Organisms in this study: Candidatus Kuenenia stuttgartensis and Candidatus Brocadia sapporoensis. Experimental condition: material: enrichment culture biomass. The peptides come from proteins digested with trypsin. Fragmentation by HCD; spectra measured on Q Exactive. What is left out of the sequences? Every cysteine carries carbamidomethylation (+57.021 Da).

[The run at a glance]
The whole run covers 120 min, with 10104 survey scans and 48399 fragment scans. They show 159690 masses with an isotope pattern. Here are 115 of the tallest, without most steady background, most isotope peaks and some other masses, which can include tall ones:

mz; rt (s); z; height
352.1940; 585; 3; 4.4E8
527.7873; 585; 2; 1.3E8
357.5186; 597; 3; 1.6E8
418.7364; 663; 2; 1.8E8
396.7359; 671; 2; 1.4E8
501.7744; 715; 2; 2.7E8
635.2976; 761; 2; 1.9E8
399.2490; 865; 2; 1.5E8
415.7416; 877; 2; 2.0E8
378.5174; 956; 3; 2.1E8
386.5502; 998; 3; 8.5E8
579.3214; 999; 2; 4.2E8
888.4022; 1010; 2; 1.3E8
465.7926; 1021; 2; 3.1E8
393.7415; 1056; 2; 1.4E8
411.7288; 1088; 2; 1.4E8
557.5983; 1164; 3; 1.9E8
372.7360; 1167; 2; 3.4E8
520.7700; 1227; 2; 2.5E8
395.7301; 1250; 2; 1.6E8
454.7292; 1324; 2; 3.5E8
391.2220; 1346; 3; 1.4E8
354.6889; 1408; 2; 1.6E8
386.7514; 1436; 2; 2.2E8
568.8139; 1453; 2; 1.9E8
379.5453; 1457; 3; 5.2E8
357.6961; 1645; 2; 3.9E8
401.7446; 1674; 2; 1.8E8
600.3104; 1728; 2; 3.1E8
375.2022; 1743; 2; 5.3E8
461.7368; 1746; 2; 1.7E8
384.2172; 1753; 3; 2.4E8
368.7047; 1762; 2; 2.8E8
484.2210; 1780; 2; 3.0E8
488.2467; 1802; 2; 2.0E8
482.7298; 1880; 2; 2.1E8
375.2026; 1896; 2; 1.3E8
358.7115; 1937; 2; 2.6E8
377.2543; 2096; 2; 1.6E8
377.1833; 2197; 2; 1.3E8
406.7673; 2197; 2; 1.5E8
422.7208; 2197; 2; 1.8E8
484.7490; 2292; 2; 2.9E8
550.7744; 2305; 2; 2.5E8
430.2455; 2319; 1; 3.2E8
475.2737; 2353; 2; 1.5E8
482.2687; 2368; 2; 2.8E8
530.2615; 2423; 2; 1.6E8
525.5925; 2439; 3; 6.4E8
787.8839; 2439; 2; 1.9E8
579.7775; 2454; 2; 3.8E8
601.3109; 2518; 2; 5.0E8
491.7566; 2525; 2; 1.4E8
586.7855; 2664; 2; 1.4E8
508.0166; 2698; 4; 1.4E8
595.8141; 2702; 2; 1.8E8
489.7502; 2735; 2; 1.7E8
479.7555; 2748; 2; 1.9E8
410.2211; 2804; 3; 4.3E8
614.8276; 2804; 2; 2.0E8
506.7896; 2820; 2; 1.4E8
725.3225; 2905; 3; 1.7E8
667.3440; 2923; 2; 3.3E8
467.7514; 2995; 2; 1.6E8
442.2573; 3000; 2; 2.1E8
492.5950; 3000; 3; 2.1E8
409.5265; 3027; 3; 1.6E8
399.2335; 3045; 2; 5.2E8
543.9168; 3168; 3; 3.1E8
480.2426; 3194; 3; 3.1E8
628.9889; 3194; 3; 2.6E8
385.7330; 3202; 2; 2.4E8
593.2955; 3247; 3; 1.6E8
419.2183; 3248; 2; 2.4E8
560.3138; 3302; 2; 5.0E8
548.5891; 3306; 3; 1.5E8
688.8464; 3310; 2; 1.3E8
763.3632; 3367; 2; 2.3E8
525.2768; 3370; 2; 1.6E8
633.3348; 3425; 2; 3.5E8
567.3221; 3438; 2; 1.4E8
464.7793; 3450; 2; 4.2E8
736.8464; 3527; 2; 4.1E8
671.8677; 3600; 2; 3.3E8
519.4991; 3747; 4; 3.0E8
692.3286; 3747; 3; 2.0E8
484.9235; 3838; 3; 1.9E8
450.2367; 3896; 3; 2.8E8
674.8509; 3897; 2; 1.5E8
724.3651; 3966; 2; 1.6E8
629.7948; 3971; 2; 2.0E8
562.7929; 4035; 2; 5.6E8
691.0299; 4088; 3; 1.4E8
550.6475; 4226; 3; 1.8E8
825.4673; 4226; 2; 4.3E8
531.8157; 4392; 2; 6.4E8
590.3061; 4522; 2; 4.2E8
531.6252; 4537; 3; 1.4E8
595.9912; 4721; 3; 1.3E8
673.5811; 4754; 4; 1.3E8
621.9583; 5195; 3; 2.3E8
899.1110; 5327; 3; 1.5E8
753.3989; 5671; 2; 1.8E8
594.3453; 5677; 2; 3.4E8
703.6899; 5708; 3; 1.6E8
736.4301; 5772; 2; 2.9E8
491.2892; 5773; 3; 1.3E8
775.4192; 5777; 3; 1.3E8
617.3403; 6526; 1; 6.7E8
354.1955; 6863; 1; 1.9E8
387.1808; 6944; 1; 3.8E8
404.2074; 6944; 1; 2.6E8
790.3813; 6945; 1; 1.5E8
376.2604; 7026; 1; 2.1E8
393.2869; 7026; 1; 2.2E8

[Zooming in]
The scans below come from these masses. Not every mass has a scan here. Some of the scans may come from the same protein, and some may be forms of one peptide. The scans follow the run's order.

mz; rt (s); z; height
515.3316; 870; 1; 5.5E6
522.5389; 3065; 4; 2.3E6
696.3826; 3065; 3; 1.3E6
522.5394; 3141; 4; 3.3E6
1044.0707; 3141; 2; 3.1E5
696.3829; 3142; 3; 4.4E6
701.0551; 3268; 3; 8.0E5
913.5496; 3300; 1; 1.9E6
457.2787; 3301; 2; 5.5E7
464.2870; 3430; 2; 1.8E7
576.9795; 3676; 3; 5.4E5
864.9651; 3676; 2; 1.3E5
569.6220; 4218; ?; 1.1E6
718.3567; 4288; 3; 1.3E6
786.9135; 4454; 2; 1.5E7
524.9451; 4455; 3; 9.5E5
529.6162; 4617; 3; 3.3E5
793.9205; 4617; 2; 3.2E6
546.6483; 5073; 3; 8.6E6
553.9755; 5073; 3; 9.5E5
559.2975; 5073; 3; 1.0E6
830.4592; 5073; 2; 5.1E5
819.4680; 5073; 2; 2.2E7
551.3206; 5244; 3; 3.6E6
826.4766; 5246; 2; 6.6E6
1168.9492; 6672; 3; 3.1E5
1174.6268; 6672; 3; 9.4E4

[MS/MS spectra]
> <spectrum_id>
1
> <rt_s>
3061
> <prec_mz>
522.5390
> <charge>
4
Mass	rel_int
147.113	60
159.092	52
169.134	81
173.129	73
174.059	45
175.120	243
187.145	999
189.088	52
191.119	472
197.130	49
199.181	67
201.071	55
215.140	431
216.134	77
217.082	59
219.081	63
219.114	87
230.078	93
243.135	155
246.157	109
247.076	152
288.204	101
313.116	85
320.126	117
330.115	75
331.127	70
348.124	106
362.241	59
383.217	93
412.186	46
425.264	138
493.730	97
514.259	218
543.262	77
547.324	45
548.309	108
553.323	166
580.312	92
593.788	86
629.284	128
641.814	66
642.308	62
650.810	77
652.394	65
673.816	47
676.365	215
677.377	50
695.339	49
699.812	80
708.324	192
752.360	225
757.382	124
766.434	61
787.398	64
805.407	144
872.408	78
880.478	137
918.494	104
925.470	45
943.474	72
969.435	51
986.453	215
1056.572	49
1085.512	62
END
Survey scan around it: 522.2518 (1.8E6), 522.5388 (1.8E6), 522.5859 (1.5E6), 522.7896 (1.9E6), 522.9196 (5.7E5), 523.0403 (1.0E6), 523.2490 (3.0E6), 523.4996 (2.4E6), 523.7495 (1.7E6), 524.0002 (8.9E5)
Explained peaks: y1 at 147.11, a2 at 215.14, b2 at 243.14, y3 at 362.24, y5 at 548.31, y7 at 676.37, y8-H2O at 787.40, y8 at 805.41, y9 at 918.49, b8-H2O at 925.47, b8 at 943.47, b9 at 1056.57
Leading candidate: IEIDKENTIIIEGAGESKK
Chance of being right: 0.99
Protein: Chaperonin GroEL (groEL, Q1PXW0, Kuenenia stuttgartiensis)

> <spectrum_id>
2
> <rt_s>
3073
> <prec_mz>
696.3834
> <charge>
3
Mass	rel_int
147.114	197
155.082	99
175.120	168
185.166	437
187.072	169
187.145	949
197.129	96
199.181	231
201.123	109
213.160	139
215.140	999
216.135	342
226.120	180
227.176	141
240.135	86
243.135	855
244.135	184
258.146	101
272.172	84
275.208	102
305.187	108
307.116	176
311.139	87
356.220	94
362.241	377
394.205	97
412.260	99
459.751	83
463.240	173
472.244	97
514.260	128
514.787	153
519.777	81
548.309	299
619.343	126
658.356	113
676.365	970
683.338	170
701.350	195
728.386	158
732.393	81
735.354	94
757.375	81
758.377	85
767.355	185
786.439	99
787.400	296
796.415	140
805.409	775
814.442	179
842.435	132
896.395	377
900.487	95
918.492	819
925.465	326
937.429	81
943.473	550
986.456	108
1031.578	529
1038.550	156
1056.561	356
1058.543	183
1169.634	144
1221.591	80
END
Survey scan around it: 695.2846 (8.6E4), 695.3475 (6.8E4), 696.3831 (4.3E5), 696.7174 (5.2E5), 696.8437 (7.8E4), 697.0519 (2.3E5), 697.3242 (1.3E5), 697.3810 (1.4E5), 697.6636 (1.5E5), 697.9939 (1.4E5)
Same neutral mass as scan 1, at another charge and at about the same time. The peaks in common include that scan's b8, b9, y1, y3, y5, y7, y8 and y9.
Explained peaks: y1 at 147.11, int EG at 187.07, int II-CO at 199.18, a2 at 215.14, int SK at 216.14, int II at 227.18, int KE-H2O at 240.14, b2 at 243.14, int KE at 258.15, y2 at 275.21, b3 at 356.22, y3 at 362.24, y8-H2O²⁺ at 394.21, y9²⁺ at 459.75, b8-H2O²⁺ at 463.24, b8²⁺ at 472.24, b9-H2O²⁺ at 519.78, y5 at 548.31, y6 at 619.34, y7-H2O at 658.36, y7 at 676.37, b6 at 728.39, y8-H2O at 787.40, y8 at 805.41, b7 at 842.44, y9-H2O at 900.49, y9 at 918.49, b8-H2O at 925.47, b8 at 943.47, y10 at 1031.58, b9-H2O at 1038.55, b9 at 1056.56, b10 at 1169.63
Leading candidate: IEIDKENTIIIEGAGESKK
Chance of being right: 0.99
Protein: Chaperonin GroEL (groEL, Q1PXW0, Kuenenia stuttgartiensis)

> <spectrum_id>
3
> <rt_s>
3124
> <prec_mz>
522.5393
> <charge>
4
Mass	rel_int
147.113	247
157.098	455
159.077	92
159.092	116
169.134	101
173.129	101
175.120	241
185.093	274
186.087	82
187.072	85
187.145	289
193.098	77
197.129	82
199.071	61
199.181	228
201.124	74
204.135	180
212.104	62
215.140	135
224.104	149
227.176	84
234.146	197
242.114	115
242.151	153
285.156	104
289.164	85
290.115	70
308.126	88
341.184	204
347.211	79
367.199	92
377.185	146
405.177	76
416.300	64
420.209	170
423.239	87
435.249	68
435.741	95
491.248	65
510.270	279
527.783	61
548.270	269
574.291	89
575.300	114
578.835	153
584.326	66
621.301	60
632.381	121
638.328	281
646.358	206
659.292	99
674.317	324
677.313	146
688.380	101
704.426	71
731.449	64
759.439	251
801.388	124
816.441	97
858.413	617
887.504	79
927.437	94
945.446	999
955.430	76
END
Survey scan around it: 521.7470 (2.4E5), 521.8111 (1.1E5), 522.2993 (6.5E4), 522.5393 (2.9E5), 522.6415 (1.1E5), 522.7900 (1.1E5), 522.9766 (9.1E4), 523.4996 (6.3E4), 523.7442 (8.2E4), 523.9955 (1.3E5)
Explained peaks: y1 at 147.11, y2 at 234.15, y4 at 420.21, y5 at 491.25, y6 at 548.27, y7 at 677.31
Leading candidate: KIEIDKENTIIIEGAGESK
Chance of being right: 0.90
Protein: Chaperonin GroEL (groEL, Q1PXW0, Kuenenia stuttgartiensis)

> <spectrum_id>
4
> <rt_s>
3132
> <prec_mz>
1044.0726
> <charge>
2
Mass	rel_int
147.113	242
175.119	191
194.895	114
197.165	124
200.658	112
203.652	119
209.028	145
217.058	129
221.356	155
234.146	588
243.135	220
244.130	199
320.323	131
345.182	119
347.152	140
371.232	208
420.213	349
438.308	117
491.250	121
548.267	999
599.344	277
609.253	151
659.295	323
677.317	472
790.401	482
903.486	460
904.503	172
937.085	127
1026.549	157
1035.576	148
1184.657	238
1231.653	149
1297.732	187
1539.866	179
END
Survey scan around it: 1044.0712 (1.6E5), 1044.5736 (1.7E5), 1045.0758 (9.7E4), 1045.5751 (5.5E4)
The same neutral mass as scan 3, at another charge and at about the same time. Shared peaks include that scan's y1, y2, y4, y5, y6 and y7.
Explained peaks: y1 at 147.11, y2 at 234.15, int IE at 243.14, int DK at 244.13, y3-H2O at 345.18, b3 at 371.23, y4 at 420.21, y5 at 491.25, y6 at 548.27, b5 at 599.34, y7-H2O at 659.30, y7 at 677.32, y8 at 790.40, y9 at 903.49, precursor-NH3²⁺ at 1035.58, b10 at 1184.66, y12 at 1231.65, b11 at 1297.73, b13 at 1539.87
Leading candidate: KIEIDKENTIIIEGAGESK
Chance of being right: 0.99
Protein: Chaperonin GroEL (groEL, Q1PXW0, Kuenenia stuttgartiensis)

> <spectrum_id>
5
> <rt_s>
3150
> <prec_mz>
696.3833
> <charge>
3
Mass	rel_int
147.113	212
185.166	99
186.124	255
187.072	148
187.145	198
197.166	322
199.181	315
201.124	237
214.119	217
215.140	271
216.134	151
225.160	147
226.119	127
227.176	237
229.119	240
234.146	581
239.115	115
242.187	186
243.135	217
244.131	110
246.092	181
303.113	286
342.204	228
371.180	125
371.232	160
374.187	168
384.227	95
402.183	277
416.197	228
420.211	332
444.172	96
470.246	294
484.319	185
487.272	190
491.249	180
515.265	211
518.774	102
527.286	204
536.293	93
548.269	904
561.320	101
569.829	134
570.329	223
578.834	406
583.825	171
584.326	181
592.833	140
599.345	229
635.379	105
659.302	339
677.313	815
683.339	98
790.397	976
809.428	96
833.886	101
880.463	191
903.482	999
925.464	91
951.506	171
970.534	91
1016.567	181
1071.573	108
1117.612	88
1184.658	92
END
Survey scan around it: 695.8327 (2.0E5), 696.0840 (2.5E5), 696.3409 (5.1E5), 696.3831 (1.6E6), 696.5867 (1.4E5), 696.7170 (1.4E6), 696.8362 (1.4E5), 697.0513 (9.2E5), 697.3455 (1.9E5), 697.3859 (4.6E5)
Same neutral mass as scan 3, in a different charge state and at about the same time. Shared peaks include scan 3's y1, y2, y4, y5, y6 and y7.
Explained peaks: y1 at 147.11, int EG at 187.07, int TI-CO at 187.15, int II-CO at 199.18, int ID-CO at 201.12, int TI at 215.14, y2-H2O at 216.13, b2-NH3 at 225.16, int II at 227.18, int ID at 229.12, y2 at 234.15, b2 at 242.19, int IE at 243.14, int DK at 244.13, b3 at 371.23, y4 at 420.21, b4 at 484.32, y5 at 491.25, b9-H2O²⁺ at 527.29, b9²⁺ at 536.29, y6 at 548.27, b10-H2O²⁺ at 583.83, b10-H2O²⁺ 13C at 584.33, b10²⁺ at 592.83, b5 at 599.35, y7-H2O at 659.30, y7 at 677.31, y8 at 790.40, y9 at 903.48, y10 at 1016.57, b9 at 1071.57, y11 at 1117.61, b10 at 1184.66
Leading candidate: KIEIDKENTIIIEGAGESK
Chance of being right: 0.99
Protein: Chaperonin GroEL (groEL, Q1PXW0, Kuenenia stuttgartiensis)

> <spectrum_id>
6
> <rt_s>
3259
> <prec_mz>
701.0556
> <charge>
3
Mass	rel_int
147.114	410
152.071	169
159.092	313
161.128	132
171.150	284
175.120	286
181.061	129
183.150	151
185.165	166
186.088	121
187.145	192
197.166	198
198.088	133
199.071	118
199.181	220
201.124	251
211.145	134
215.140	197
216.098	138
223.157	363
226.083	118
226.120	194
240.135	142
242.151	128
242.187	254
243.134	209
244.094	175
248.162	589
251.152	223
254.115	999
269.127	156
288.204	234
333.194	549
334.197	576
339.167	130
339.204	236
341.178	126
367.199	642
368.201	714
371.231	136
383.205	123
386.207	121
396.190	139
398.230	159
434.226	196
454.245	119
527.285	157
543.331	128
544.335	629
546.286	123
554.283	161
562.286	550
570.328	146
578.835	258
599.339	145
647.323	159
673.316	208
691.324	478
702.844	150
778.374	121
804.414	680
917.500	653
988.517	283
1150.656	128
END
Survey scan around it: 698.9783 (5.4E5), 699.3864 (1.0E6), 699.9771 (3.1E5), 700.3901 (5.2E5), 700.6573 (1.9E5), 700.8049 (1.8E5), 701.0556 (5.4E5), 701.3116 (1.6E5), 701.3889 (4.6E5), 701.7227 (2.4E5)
Explained peaks: y1 at 161.13, int GAG at 186.09, b2 at 242.19, y2 at 248.16, b3 at 371.23, y4 at 434.23, b9-H2O²⁺ at 527.29, y6 at 562.29, b5 at 599.34, y7-H2O at 673.32, y7 at 691.32, y8 at 804.41, y9 at 917.50
Leading candidate: KIEIDKENTIIIEGAGESK(me)
Chance of being right: 0.45
Also possible: KIEIDKENTIIIEGAGE(me)SK (confidence 0.15)
Localization is not certain.
Protein: Chaperonin GroEL (groEL, Q1PXW0, Kuenenia stuttgartiensis), if the peptide is right

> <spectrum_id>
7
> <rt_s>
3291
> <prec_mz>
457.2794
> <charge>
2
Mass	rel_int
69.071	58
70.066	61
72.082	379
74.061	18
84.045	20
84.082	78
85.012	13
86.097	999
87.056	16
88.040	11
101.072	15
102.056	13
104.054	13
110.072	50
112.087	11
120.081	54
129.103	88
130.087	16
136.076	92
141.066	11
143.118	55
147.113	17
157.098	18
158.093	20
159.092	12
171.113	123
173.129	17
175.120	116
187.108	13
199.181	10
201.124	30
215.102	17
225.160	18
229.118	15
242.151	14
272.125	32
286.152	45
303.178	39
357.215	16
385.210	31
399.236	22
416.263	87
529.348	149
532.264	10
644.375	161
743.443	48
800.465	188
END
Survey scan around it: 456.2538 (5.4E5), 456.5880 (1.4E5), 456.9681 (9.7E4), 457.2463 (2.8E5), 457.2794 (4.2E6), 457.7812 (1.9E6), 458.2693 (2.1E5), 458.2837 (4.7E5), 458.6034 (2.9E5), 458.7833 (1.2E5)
Explained peaks: Imm-V at 72.08, Imm-Q-NH3 at 84.05, Imm-L/I at 86.10, Imm-D at 88.04, Imm-Q at 101.07, Imm-R-NH3 at 112.09, int GV-CO at 129.10, a2 at 143.12, int GV at 157.10, y1-NH3 at 158.09, b2 at 171.11, y1 at 175.12, int VD-CO at 187.11, int DI-CO at 201.12, int VD at 215.10, int DI at 229.12, int LQ at 242.15, int GVD at 272.13, y2-NH3 at 286.15, y2 at 303.18, a4 at 357.22, b4 at 385.21, y3-NH3 at 399.24, y3 at 416.26, y4 at 529.35, y5 at 644.38, y6 at 743.44, y7 at 800.47
Leading candidate: IGVDILQR
Chance of being right: 0.99
Protein: Chaperonin GroEL (groEL, Q1PXW0, Kuenenia stuttgartiensis)

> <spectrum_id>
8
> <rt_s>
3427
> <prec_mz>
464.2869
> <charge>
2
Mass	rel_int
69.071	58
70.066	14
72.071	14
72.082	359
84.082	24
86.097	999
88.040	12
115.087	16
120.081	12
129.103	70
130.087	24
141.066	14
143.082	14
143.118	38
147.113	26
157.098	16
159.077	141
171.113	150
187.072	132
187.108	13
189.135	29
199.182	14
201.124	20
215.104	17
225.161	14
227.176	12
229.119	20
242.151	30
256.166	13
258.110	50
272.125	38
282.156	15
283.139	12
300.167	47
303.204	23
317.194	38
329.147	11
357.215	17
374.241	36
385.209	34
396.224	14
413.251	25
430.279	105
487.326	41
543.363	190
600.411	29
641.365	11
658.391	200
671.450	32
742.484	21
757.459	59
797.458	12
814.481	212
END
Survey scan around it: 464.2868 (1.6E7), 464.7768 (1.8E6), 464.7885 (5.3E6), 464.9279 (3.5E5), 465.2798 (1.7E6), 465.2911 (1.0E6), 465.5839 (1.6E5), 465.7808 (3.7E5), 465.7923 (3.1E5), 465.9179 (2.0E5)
Against scan 7, this peptide measures about 14.01 Da heavier. The peaks in common include scan 7's b2 and b4. Shifted by that mass: that scan's y1 to 189.14, y2 to 317.19, y3 to 430.28, y4 to 543.36, y5 to 658.39.
Explained peaks: Imm-V at 72.08, Imm-L/I at 86.10, Imm-D at 88.04, int GV-CO at 129.10, a2 at 143.12, int GV at 157.10, b2 at 171.11, int VD-CO at 187.11, y1 at 189.14, int IL-CO at 199.18, int DI-CO at 201.12, int VD at 215.10, int IL at 227.18, int DI at 229.12, int LQ at 242.15, int GVD at 272.13, y2-NH3 at 300.17, y2 at 317.19, a4 at 357.22, b4 at 385.21, y3-NH3 at 413.25, y3 at 430.28, y4 at 543.36, y5-NH3 at 641.37, y5 at 658.39, y6 at 757.46, y7-NH3 at 797.46, y7 at 814.48
Leading candidate: IGVDILQR(me)
Chance of being right: 0.90
Protein: Chaperonin GroEL (groEL, Q1PXW0, Kuenenia stuttgartiensis)

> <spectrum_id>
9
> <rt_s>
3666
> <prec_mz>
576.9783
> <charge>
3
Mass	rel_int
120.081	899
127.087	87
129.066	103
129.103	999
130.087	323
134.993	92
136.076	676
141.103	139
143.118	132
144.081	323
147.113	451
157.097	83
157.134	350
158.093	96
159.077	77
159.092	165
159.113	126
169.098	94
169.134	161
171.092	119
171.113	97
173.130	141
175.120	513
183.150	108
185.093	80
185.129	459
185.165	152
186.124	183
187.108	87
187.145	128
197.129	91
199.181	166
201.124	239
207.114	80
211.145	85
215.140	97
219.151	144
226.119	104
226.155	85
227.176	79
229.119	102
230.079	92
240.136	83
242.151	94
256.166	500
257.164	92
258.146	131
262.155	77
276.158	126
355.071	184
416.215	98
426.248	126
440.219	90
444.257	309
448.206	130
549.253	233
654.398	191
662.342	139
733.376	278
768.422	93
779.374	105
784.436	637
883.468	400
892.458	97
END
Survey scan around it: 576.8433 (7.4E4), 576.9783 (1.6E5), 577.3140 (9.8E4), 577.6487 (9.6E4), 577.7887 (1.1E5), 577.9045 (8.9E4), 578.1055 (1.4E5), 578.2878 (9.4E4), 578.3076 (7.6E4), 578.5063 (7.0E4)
Explained peaks: y1-H2O at 129.10, y1-NH3 at 130.09, y1 at 147.11, y2-H2O at 258.15, b5-H2O²⁺ at 262.16, y2 at 276.16, b4-H2O at 426.25, int PLND at 440.22, b4 at 444.26, y4 at 448.21, y5 at 549.25, b6 at 654.40, y6 at 662.34, y7 at 733.38, b8 at 883.47
Leading candidate: RSISPLNDLALTGDEK
Chance of being right: 0.99
Protein: Chaperonin GroEL (groEL, Q1PXW0, Kuenenia stuttgartiensis)

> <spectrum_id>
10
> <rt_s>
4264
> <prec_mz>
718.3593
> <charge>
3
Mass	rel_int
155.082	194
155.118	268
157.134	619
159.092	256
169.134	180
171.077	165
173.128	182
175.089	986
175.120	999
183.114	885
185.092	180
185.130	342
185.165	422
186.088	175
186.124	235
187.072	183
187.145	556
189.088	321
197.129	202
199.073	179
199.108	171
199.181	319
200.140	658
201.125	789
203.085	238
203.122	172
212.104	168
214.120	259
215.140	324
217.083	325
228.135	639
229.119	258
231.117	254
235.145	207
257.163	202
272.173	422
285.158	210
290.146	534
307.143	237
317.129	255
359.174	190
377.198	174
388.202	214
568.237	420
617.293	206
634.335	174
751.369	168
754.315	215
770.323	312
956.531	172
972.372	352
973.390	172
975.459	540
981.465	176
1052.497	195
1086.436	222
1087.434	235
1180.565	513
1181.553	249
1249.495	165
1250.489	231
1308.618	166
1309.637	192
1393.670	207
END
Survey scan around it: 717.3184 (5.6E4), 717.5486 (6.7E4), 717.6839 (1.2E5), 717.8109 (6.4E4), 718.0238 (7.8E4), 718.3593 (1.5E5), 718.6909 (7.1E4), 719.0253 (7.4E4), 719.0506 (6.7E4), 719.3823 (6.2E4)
Explained peaks: a2 at 175.09, b2 at 203.09, b4 at 317.13, y6 at 751.37, y8 at 981.47, y9 at 1052.50, y11 at 1180.57, y13 at 1393.67
Leading candidate: MAGGVVMINVGAATESEMKEK selected as M+1
Chance of being right: 0.90
Protein: Chaperonin GroEL (groEL, Q1PXW0, Kuenenia stuttgartiensis)

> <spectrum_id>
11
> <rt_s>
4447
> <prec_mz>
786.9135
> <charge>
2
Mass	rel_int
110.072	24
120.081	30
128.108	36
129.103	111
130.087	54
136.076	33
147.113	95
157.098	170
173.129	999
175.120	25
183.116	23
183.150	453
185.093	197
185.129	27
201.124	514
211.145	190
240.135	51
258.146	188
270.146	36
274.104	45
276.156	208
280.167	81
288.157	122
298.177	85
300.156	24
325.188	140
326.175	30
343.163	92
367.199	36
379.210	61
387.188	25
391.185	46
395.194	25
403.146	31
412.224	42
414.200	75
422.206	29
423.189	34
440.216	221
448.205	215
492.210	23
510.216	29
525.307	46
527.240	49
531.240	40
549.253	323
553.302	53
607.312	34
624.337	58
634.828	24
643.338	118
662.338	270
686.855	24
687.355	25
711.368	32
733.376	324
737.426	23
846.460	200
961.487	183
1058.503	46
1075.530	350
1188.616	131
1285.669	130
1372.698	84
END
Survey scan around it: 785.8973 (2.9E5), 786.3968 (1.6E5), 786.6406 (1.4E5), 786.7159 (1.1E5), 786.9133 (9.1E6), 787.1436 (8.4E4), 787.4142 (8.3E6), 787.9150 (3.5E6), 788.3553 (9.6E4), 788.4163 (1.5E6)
Compared with scan 9, the neutral mass is about 156.10 Da lighter. Recurring here: that scan's y1, y2, y4, y5, y6 and y7. Moved by the same mass: scan 9's b4 to 288.16 (b3 here).
Explained peaks: y1-H2O at 129.10, y1-NH3 at 130.09, y1 at 147.11, int SP-CO at 157.10, a2 at 173.13, b2-H2O at 183.12, int PL-CO at 183.15, int SP at 185.09, int LA at 185.13, b2 at 201.12, int PL at 211.15, y2-H2O at 258.15, b3-H2O at 270.15, int TGD at 274.10, y2 at 276.16, int ISP-H2O at 280.17, b3 at 288.16, int ISP at 298.18, int DLA at 300.16, int PLN at 325.19, int LND at 343.16, b4-H2O at 367.20, int LTGD at 387.19, y3 at 391.19, int TGDE at 403.15, int SPLN at 412.22, int NDLA at 414.20, int PLND at 440.22, y4 at 448.21, y5-H2O at 531.24, y5 at 549.25, int PLNDL at 553.30, int PLNDLA at 624.34, y12-NH3²⁺ at 634.83, y12²⁺ at 643.34, y6 at 662.34, y13²⁺ at 686.86, y13²⁺ 13C at 687.36, y7 at 733.38, y8 at 846.46, y9 at 961.49, y10-NH3 at 1058.50, y10 at 1075.53, y11 at 1188.62, y12 at 1285.67, y13 at 1372.70
Leading candidate: SISPLNDLALTGDEK
Chance of being right: 0.99
Protein: Chaperonin GroEL (groEL, Q1PXW0, Kuenenia stuttgartiensis)

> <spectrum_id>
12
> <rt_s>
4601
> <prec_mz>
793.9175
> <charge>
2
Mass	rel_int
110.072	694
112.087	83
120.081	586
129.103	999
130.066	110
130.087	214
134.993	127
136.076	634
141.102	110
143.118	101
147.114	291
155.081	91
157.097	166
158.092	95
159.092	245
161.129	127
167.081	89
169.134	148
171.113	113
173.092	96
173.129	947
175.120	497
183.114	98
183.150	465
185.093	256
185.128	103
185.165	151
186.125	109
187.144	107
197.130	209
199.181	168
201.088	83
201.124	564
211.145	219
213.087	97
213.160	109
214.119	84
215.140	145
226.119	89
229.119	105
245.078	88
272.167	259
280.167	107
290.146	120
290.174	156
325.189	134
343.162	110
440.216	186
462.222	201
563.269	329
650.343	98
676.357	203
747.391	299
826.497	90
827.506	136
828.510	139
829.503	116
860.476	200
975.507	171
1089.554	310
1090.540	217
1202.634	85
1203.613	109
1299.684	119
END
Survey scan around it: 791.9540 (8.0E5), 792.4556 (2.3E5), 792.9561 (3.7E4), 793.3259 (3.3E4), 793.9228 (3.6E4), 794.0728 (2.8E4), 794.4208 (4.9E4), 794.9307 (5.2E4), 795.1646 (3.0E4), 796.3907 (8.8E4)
Against scan 11, the neutral mass is about 14.01 Da heavier. Shared peaks include scan 11's b2 and y1. Shifted by that mass: that scan's y4 to 462.22, y5 to 563.27, y6 to 676.36, y7 to 747.39, y8 to 860.48.
Explained peaks: y1-H2O at 129.10, y1-NH3 at 130.09, y1 at 147.11, a2 at 173.13, b2-H2O at 183.11, b2 at 201.12, y2 at 290.17, int PLN at 325.19, int LND at 343.16, int PLND at 440.22, y4 at 462.22, y5 at 563.27, y12²⁺ at 650.34, y6 at 676.36, y7 at 747.39, y8 at 860.48, y9 at 975.51, y10 at 1089.55, y11 at 1202.63, y12 at 1299.68
Leading candidate: SISPLNDLALTGDE(me)K
Chance of being right: 0.90
Protein: Chaperonin GroEL (groEL, Q1PXW0, Kuenenia stuttgartiensis)

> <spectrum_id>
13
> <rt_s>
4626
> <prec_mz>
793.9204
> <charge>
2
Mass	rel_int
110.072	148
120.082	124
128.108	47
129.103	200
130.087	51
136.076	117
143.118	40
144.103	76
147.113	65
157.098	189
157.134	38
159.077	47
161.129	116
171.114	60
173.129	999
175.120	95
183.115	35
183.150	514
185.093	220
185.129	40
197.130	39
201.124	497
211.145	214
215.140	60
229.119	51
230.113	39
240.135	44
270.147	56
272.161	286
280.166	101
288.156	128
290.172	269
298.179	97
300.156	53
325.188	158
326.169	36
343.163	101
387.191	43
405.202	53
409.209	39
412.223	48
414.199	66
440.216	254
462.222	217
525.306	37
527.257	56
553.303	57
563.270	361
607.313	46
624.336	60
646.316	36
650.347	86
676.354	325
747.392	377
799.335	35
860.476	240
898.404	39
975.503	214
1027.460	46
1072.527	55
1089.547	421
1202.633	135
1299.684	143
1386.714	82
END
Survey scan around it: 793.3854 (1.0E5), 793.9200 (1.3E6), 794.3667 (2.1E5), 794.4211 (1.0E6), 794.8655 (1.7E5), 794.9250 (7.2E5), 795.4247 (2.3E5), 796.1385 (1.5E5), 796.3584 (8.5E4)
Same precursor as scan 12 and at about the same time. The peaks in common include that scan's y6, y7, y8, y9, y10, y11, y12 and y12²⁺.
Explained peaks: y1-H2O at 129.10, y1-NH3 at 130.09, y1 at 147.11, int SP-CO at 157.10, int LA-CO at 157.13, int TG at 159.08, a2 at 173.13, b2-H2O at 183.12, int PL-CO at 183.15, int SP at 185.09, int LA at 185.13, int LT-H2O at 197.13, b2 at 201.12, int PL at 211.15, int LT at 215.14, int DL at 229.12, b3-H2O at 270.15, y2-H2O at 272.16, int ISP-H2O at 280.17, b3 at 288.16, y2 at 290.17, int ISP at 298.18, int DLA at 300.16, int PLN at 325.19, int LND at 343.16, y3-H2O at 387.19, y3 at 405.20, int SPLN at 412.22, int NDLA at 414.20, int PLND at 440.22, y4 at 462.22, int PLNDL at 553.30, y5 at 563.27, int PLNDLA at 624.34, y12²⁺ at 650.35, y6 at 676.35, y7 at 747.39, y8 at 860.48, y9 at 975.50, y10-NH3 at 1072.53, y10 at 1089.55, y11 at 1202.63, y12 at 1299.68, y13 at 1386.71
Leading candidate: SISPLNDLALTGDE(me)K
Chance of being right: 0.85
Protein: Chaperonin GroEL (groEL, Q1PXW0, Kuenenia stuttgartiensis)

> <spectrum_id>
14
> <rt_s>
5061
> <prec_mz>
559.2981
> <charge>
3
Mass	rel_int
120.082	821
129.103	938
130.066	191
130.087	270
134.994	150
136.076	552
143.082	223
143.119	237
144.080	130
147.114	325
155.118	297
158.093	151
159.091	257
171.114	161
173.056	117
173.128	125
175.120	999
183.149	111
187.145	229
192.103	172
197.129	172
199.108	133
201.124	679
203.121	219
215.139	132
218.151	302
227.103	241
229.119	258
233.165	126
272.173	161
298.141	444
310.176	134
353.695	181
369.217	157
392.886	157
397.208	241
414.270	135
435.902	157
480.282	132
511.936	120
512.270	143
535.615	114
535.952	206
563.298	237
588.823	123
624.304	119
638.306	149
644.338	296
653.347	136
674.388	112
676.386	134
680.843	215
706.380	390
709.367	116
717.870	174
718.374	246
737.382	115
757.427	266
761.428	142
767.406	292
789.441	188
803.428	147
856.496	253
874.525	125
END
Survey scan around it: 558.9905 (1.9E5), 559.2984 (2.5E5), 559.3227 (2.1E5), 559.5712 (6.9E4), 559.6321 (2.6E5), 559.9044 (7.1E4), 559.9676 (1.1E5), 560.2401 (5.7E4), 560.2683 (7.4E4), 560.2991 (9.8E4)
Explained peaks: none
Leading candidate: no peptide assigned

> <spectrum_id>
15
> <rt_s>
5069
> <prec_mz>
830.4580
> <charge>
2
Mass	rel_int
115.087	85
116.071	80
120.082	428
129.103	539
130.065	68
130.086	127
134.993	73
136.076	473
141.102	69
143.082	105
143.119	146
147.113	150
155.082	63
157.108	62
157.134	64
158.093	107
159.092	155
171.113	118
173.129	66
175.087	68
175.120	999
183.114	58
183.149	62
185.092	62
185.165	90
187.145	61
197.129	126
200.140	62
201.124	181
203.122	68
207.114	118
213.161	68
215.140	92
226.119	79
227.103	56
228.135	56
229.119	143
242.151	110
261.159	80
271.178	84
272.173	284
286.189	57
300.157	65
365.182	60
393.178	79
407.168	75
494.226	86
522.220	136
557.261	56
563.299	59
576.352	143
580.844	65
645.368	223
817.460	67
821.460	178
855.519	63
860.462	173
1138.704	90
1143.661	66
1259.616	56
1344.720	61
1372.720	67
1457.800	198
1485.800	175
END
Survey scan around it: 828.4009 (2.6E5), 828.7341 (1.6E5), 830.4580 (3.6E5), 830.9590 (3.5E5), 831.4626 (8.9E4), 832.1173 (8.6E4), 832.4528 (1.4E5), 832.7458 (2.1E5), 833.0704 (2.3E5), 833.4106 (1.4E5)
Explained peaks: a2 at 115.09, b2 at 143.08, y1-H2O at 157.11, y1-NH3 at 158.09, y1 at 175.12, b3 at 242.15, y2-NH3 at 271.18, int EGI at 300.16, a4 at 365.18, b4 at 393.18, a5 at 494.23, b5 at 522.22, precursor-H2O²⁺ at 821.46, y9 at 855.52, y12 at 1138.70, b14 at 1259.62, a15 at 1344.72, b15 at 1372.72, a16 at 1457.80, b16 at 1485.80
Leading candidate: AAVEEGILPGGGVSLLR + a sodium ion in place of a proton (+21.982 Da) (site open)
Chance of being right: 0.90
Protein: Chaperonin GroEL (groEL, Q1PXW0, Kuenenia stuttgartiensis)

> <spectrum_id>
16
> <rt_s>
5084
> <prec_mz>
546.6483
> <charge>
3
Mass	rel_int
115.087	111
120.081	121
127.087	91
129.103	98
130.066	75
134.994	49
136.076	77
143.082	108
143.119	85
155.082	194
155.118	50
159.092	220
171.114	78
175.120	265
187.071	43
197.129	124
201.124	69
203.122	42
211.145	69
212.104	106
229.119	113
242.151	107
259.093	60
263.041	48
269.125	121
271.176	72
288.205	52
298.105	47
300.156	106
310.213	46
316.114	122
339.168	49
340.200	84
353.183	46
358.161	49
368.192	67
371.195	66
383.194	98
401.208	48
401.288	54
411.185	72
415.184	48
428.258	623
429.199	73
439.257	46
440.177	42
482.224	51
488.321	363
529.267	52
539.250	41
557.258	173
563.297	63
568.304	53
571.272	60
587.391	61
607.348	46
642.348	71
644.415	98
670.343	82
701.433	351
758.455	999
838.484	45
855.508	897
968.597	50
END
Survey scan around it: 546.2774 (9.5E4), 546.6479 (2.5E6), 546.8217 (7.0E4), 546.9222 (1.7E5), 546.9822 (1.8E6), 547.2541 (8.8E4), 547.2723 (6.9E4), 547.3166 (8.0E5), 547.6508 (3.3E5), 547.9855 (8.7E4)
Compared with scan 15, the neutral mass is about 21.98 Da lighter. Recurring here: that scan's b2, b3, y1 and y9. Shifted by that mass: scan 15's b4 to 371.20.
Explained peaks: a2 at 115.09, int PG-CO at 127.09, b2 at 143.08, int AV-CO at 143.12, int PG at 155.08, int AV at 171.11, y1 at 175.12, int EG at 187.07, int SL at 201.12, int LP at 211.15, int PGG at 212.10, int VE at 229.12, b3 at 242.15, int EE at 259.09, int PGGG at 269.13, y2-NH3 at 271.18, y2 at 288.21, int EEG-H2O at 298.11, int AVE at 300.16, int EEG at 316.11, b4-H2O at 353.18, int VEE at 358.16, int PGGGV at 368.19, b4 at 371.20, y3 at 401.29, int VEEG at 415.18, y9²⁺ at 428.26, int AVEE at 429.20, b5-H2O at 482.22, y4 at 488.32, a6 at 529.27, b6-H2O at 539.25, b6 at 557.26, y5 at 587.39, a7 at 642.35, y6 at 644.42, b7 at 670.34, y7 at 701.43, y8 at 758.46, y9-NH3 at 838.48, y9 at 855.51, y10 at 968.60
Leading candidate: AAVEEGILPGGGVSLLR
Chance of being right: 0.99
Protein: Chaperonin GroEL (groEL, Q1PXW0, Kuenenia stuttgartiensis)

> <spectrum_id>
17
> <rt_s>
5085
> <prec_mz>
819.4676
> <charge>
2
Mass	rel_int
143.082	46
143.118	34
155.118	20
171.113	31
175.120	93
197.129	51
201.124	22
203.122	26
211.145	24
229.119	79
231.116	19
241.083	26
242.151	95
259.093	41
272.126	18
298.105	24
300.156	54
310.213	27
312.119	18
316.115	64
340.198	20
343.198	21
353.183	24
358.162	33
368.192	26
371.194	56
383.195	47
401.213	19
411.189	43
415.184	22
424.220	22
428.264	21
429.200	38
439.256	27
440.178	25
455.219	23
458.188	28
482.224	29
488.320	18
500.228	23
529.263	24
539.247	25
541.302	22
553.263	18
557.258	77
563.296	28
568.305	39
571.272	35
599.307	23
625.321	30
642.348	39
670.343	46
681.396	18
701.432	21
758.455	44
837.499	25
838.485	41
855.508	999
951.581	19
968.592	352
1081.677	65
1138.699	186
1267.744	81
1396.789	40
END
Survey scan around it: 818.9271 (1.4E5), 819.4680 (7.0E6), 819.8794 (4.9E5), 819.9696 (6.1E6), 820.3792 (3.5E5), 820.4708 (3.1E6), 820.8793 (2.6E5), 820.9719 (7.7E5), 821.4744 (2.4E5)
The same neutral mass as scan 16, at another charge and at about the same time. Shared peaks include that scan's b6, b7, y1, y4, y7, y8, y9 and y10.
Explained peaks: b2 at 143.08, int AV-CO at 143.12, int AV at 171.11, y1 at 175.12, int SL at 201.12, int LP at 211.15, int VE at 229.12, int EE-H2O at 241.08, b3 at 242.15, int EE at 259.09, int EEG-H2O at 298.11, int AVE at 300.16, int EEG at 316.12, a4 at 343.20, b4-H2O at 353.18, int VEE at 358.16, int PGGGV at 368.19, b4 at 371.19, int VEEG at 415.18, int AVEE at 429.20, b5-H2O at 482.22, y4 at 488.32, a6 at 529.26, b6-H2O at 539.25, b6 at 557.26, a7 at 642.35, b7 at 670.34, y7 at 701.43, y8 at 758.46, y9-H2O at 837.50, y9-NH3 at 838.49, y9 at 855.51, y10 at 968.59, y11 at 1081.68, y12 at 1138.70, y13 at 1267.74, y14 at 1396.79
Leading candidate: AAVEEGILPGGGVSLLR
Chance of being right: 0.99
Protein: Chaperonin GroEL (groEL, Q1PXW0, Kuenenia stuttgartiensis)

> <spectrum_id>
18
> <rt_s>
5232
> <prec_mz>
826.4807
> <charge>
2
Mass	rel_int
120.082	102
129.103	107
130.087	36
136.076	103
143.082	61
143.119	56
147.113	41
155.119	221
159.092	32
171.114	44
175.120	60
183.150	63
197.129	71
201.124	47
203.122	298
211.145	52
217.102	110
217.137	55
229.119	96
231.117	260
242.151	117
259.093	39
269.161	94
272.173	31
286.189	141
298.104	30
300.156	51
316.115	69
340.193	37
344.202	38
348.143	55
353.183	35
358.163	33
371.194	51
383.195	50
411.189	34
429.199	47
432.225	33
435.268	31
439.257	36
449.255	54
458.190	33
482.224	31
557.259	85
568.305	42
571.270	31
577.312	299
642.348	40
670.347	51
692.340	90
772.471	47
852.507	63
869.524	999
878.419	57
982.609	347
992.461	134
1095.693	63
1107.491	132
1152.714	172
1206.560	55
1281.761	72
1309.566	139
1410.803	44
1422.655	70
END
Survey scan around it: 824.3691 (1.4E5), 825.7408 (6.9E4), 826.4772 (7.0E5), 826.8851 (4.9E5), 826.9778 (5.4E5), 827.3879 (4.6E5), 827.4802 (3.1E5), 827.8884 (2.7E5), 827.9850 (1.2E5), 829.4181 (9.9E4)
Explained peaks: none
Leading candidate: unknown

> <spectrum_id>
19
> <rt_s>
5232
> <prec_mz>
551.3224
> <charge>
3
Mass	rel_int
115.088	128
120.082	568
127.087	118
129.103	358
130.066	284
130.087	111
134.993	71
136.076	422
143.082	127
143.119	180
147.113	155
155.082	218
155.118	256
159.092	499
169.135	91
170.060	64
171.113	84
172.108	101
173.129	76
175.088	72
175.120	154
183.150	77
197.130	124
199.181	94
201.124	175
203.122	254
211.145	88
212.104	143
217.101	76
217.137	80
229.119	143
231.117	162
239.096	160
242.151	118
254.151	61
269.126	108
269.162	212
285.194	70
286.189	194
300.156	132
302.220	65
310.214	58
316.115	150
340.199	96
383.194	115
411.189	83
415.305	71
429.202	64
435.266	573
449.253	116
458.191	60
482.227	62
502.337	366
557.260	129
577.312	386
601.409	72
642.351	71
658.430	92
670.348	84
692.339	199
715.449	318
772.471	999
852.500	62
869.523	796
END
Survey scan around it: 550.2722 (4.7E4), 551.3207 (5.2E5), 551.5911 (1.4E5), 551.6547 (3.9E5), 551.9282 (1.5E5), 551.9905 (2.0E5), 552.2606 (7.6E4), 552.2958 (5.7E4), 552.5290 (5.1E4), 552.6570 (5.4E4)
Relative to scan 16, the neutral mass is about 14.02 Da heavier. Shared peaks include that scan's b2, b3, b6 and b7. Shifted by that mass: that scan's y2 to 302.22, y3 to 415.31, y4 to 502.34, y5 to 601.41, y6 to 658.43.
Explained peaks: a2 at 115.09, b2 at 143.08, y1-NH3 at 172.11, int PGG at 212.10, b3 at 242.15, int PGGG at 269.13, y2-NH3 at 285.19, int AVE at 300.16, y2 at 302.22, int EEG at 316.12, y3 at 415.31, int AVEE at 429.20, y9²⁺ at 435.27, b5-H2O at 482.23, y4 at 502.34, b6 at 557.26, y5 at 601.41, a7 at 642.35, y6 at 658.43, b7 at 670.35, y7 at 715.45, y8 at 772.47, y9-NH3 at 852.50, y9 at 869.52
Leading candidate: AAVEEGILPGGGVSLLR(me)
Chance of being right: 0.75
Protein: Chaperonin GroEL (groEL, Q1PXW0, Kuenenia stuttgartiensis), if the peptide is right

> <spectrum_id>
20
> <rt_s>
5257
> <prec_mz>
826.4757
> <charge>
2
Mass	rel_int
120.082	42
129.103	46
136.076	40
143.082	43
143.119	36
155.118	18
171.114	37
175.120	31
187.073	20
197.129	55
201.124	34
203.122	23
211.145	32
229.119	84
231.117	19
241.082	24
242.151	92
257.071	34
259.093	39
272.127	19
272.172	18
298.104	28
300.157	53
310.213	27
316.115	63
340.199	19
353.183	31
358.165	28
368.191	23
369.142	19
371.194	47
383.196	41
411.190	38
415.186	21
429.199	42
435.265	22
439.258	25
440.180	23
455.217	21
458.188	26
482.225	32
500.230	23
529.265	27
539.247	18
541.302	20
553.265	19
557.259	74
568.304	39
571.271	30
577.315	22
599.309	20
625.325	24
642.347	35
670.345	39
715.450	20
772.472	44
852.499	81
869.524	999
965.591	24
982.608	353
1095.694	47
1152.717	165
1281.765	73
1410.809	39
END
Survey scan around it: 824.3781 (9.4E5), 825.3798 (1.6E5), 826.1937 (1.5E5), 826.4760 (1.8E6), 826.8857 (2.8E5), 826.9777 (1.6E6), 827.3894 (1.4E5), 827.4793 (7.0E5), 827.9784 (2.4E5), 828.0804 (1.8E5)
Explained peaks: b2 at 143.08, int AV-CO at 143.12, int AV at 171.11, int EG at 187.07, int SL at 201.12, int LP at 211.15, int VE at 229.12, int EE-H2O at 241.08, b3 at 242.15, int EE at 259.09, int EEG-H2O at 298.10, int AVE at 300.16, int EEG at 316.12, b4-H2O at 353.18, int VEE at 358.17, b4 at 371.19, int VEEG at 415.19, int AVEE at 429.20, y9²⁺ at 435.27, b5-H2O at 482.23, a6 at 529.27, b6-H2O at 539.25, b6 at 557.26, a7 at 642.35, b7 at 670.35, y7 at 715.45, y8 at 772.47, y9-NH3 at 852.50, y9 at 869.52, y10-NH3 at 965.59, y10 at 982.61, y11 at 1095.69, y12 at 1152.72, y13 at 1281.77, y14 at 1410.81
Leading candidate: AAVEEGILPGGGVSLLR(me)
Chance of being right: 0.30
Protein: Chaperonin GroEL (groEL, Q1PXW0, Kuenenia stuttgartiensis), if the peptide is right

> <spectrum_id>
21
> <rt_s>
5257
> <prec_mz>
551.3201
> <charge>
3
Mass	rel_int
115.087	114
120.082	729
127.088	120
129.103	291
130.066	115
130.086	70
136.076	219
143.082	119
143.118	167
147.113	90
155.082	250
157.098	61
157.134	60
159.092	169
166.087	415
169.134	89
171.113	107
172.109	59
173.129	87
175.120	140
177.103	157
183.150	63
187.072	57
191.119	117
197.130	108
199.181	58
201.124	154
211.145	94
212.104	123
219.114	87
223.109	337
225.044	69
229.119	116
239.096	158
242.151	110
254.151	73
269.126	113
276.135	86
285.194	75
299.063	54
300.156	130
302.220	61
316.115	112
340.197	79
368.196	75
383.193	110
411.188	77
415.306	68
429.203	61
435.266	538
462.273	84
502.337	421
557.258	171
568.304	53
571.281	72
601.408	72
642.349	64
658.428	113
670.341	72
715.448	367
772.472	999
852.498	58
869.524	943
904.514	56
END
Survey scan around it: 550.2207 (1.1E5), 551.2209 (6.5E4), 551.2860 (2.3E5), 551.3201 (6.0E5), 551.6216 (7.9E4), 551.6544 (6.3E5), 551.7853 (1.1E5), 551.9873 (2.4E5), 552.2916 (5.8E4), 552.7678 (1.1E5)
Compared with scan 16, the neutral mass is about 14.02 Da heavier. Shared peaks include that scan's b2, b3, b6 and b7. Shifted by that mass: that scan's y2 to 302.22, y3 to 415.31, y4 to 502.34, y5 to 601.41, y6 to 658.43.
Explained peaks: a2 at 115.09, int PG-CO at 127.09, int GV-CO at 129.10, b2 at 143.08, int AV-CO at 143.12, int PG at 155.08, int GV at 157.10, int AV at 171.11, y1-NH3 at 172.11, int SL-CO at 173.13, int LP-CO at 183.15, int EG at 187.07, int SL at 201.12, int LP at 211.15, int PGG at 212.10, int VE at 229.12, b3 at 242.15, int PGGG at 269.13, y2-NH3 at 285.19, int AVE at 300.16, y2 at 302.22, int EEG at 316.12, int PGGGV at 368.20, y3 at 415.31, int AVEE at 429.20, y9²⁺ at 435.27, y4 at 502.34, b6 at 557.26, y5 at 601.41, a7 at 642.35, y6 at 658.43, b7 at 670.34, y7 at 715.45, y8 at 772.47, y9-NH3 at 852.50, y9 at 869.52
Leading candidate: AAVEEGILPGGGVSLLR(me)
Chance of being right: 0.70
Protein: Chaperonin GroEL (groEL, Q1PXW0, Kuenenia stuttgartiensis), if the peptide is right

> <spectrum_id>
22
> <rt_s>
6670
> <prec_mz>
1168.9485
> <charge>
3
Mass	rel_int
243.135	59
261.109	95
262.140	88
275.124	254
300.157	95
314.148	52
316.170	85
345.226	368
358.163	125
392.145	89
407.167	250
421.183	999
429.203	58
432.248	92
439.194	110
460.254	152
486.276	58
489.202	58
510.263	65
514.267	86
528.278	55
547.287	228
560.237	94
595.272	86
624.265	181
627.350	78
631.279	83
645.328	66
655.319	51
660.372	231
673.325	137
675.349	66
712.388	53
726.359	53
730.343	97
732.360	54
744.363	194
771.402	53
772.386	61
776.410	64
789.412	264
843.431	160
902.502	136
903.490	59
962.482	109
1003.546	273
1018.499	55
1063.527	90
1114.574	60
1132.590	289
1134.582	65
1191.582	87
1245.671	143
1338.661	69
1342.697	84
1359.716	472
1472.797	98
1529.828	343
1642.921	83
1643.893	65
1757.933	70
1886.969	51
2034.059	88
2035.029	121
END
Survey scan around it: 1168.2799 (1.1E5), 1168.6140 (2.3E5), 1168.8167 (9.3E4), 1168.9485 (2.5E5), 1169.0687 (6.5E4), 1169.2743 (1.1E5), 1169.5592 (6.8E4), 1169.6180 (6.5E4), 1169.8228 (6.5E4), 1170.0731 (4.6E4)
Explained peaks: int LE at 243.14, int DIA at 300.16, int GGQA at 314.15, b3 at 316.17, y3 at 345.23, int LED at 358.16, int FED at 392.15, int EDIA at 429.20, y4 at 460.25, int MLED at 489.20, y5 at 547.29, b5 at 560.24, a6 at 645.33, b6-H2O at 655.32, y6 at 660.37, b6 at 673.33, b7-H2O at 726.36, b7 at 744.36, y7-H2O at 771.40, y7-NH3 at 772.39, y7 at 789.41, b8 at 843.43, y8 at 902.50, y9 at 1003.55, b11 at 1114.57, y10 at 1132.59, y11 at 1245.67, y12-NH3 at 1342.70, y12 at 1359.72, y13 at 1472.80, y14 at 1529.83, y15 at 1642.92, y16 at 1757.93, y17 at 1886.97, y18 at 2034.06
Leading candidate: AMLEDIAVLTGGQAVFEDLGINLETLELSDLGR selected as M+2
Chance of being right: 0.98
Protein: Chaperonin GroEL (groEL, Q1PXW0, Kuenenia stuttgartiensis)

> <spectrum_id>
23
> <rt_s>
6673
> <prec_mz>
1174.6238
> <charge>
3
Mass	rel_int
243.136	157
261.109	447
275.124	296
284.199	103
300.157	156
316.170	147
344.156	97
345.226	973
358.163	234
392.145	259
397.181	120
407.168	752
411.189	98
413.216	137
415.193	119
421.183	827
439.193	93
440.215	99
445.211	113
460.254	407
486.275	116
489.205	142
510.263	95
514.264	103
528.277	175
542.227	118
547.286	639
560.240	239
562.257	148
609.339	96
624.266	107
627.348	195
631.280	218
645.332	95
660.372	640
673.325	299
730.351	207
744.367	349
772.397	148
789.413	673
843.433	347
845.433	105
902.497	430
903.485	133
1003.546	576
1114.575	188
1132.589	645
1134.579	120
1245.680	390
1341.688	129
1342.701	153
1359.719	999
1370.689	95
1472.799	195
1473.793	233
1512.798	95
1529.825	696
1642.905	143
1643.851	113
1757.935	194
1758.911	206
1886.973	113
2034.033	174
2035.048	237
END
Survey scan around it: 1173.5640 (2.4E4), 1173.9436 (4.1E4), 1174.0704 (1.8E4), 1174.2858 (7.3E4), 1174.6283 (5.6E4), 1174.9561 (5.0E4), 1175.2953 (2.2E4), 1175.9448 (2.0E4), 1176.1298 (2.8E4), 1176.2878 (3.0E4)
Explained peaks: int LE at 243.14, int IAV at 284.20, int DIA at 300.16, int TGGQ at 344.16, y3 at 345.23, int LED at 358.16, int FED at 392.15, y4 at 460.25, y5 at 547.29, y6 at 660.37, y7 at 789.41, y8 at 902.50, y9 at 1003.55, y10-H2O at 1114.58, y10 at 1132.59, y11 at 1245.68, y12-NH3 at 1342.70, y12 at 1359.72, y13 at 1472.80, y13 13C at 1473.79, y14-NH3 at 1512.80, y14 at 1529.83, y15 at 1642.91, y16 at 1757.94, y17 at 1886.97, y18 at 2034.03, y18 13C at 2035.05
Leading candidate: AM(ox)LEDIAVLTGGQAVFEDLGINLETLELSDLGR selected as M+3
Chance of being right: 0.85
Protein: Chaperonin GroEL (groEL, Q1PXW0, Kuenenia stuttgartiensis)

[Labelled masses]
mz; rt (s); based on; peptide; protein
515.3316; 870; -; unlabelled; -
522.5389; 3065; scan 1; IEIDKENTIIIEGAGESKK; groEL
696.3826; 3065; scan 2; IEIDKENTIIIEGAGESKK; groEL
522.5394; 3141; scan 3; KIEIDKENTIIIEGAGESK; groEL
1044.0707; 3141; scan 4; KIEIDKENTIIIEGAGESK; groEL
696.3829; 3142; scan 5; KIEIDKENTIIIEGAGESK; groEL
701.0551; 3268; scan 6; KIEIDKENTIIIEGAGESK(me) (only a guess); groEL, if the peptide is right
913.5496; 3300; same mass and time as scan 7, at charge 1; IGVDILQR; groEL
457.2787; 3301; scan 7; IGVDILQR; groEL
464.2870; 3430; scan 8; IGVDILQR(me); groEL
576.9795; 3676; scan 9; RSISPLNDLALTGDEK; groEL
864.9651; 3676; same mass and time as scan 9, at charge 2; RSISPLNDLALTGDEK; groEL
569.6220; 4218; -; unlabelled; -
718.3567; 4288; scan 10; MAGGVVMINVGAATESEMKEK selected as M+1; groEL
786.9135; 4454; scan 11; SISPLNDLALTGDEK; groEL
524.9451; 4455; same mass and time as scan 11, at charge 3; SISPLNDLALTGDEK; groEL
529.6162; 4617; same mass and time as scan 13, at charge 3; SISPLNDLALTGDE(me)K; groEL
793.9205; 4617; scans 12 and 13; SISPLNDLALTGDE(me)K; groEL
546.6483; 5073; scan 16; AAVEEGILPGGGVSLLR; groEL
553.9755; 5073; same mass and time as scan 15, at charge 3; AAVEEGILPGGGVSLLR with a sodium ion in place of a proton (+21.982 Da) (unlocalised); groEL
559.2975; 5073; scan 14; unlabelled; -
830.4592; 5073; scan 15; AAVEEGILPGGGVSLLR, carrying a sodium ion in place of a proton (+21.982 Da) at an undetermined site; groEL
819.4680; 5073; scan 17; AAVEEGILPGGGVSLLR; groEL
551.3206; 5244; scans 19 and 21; AAVEEGILPGGGVSLLR(me) (uncertain); groEL, if the peptide is right
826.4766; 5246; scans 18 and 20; AAVEEGILPGGGVSLLR(me) (only a guess); groEL, if the peptide is right
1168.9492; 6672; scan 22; AMLEDIAVLTGGQAVFEDLGINLETLELSDLGR selected as M+2; groEL
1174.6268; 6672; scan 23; AM(ox)LEDIAVLTGGQAVFEDLGINLETLELSDLGR selected as M+3; groEL

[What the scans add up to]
- Scans 1, 2, 3, 4, 5, 7, 8, 9, 10, 11, 12, 13, 15, 16, 17, 22 and 23: 8 peptides of Chaperonin GroEL (groEL, Q1PXW0, Kuenenia stuttgartiensis). These scans cover residues 329-361, 364-383, 414-434 and 447-486 of its 587 residues. Scans 6, 19, 20 and 21 may belong here too.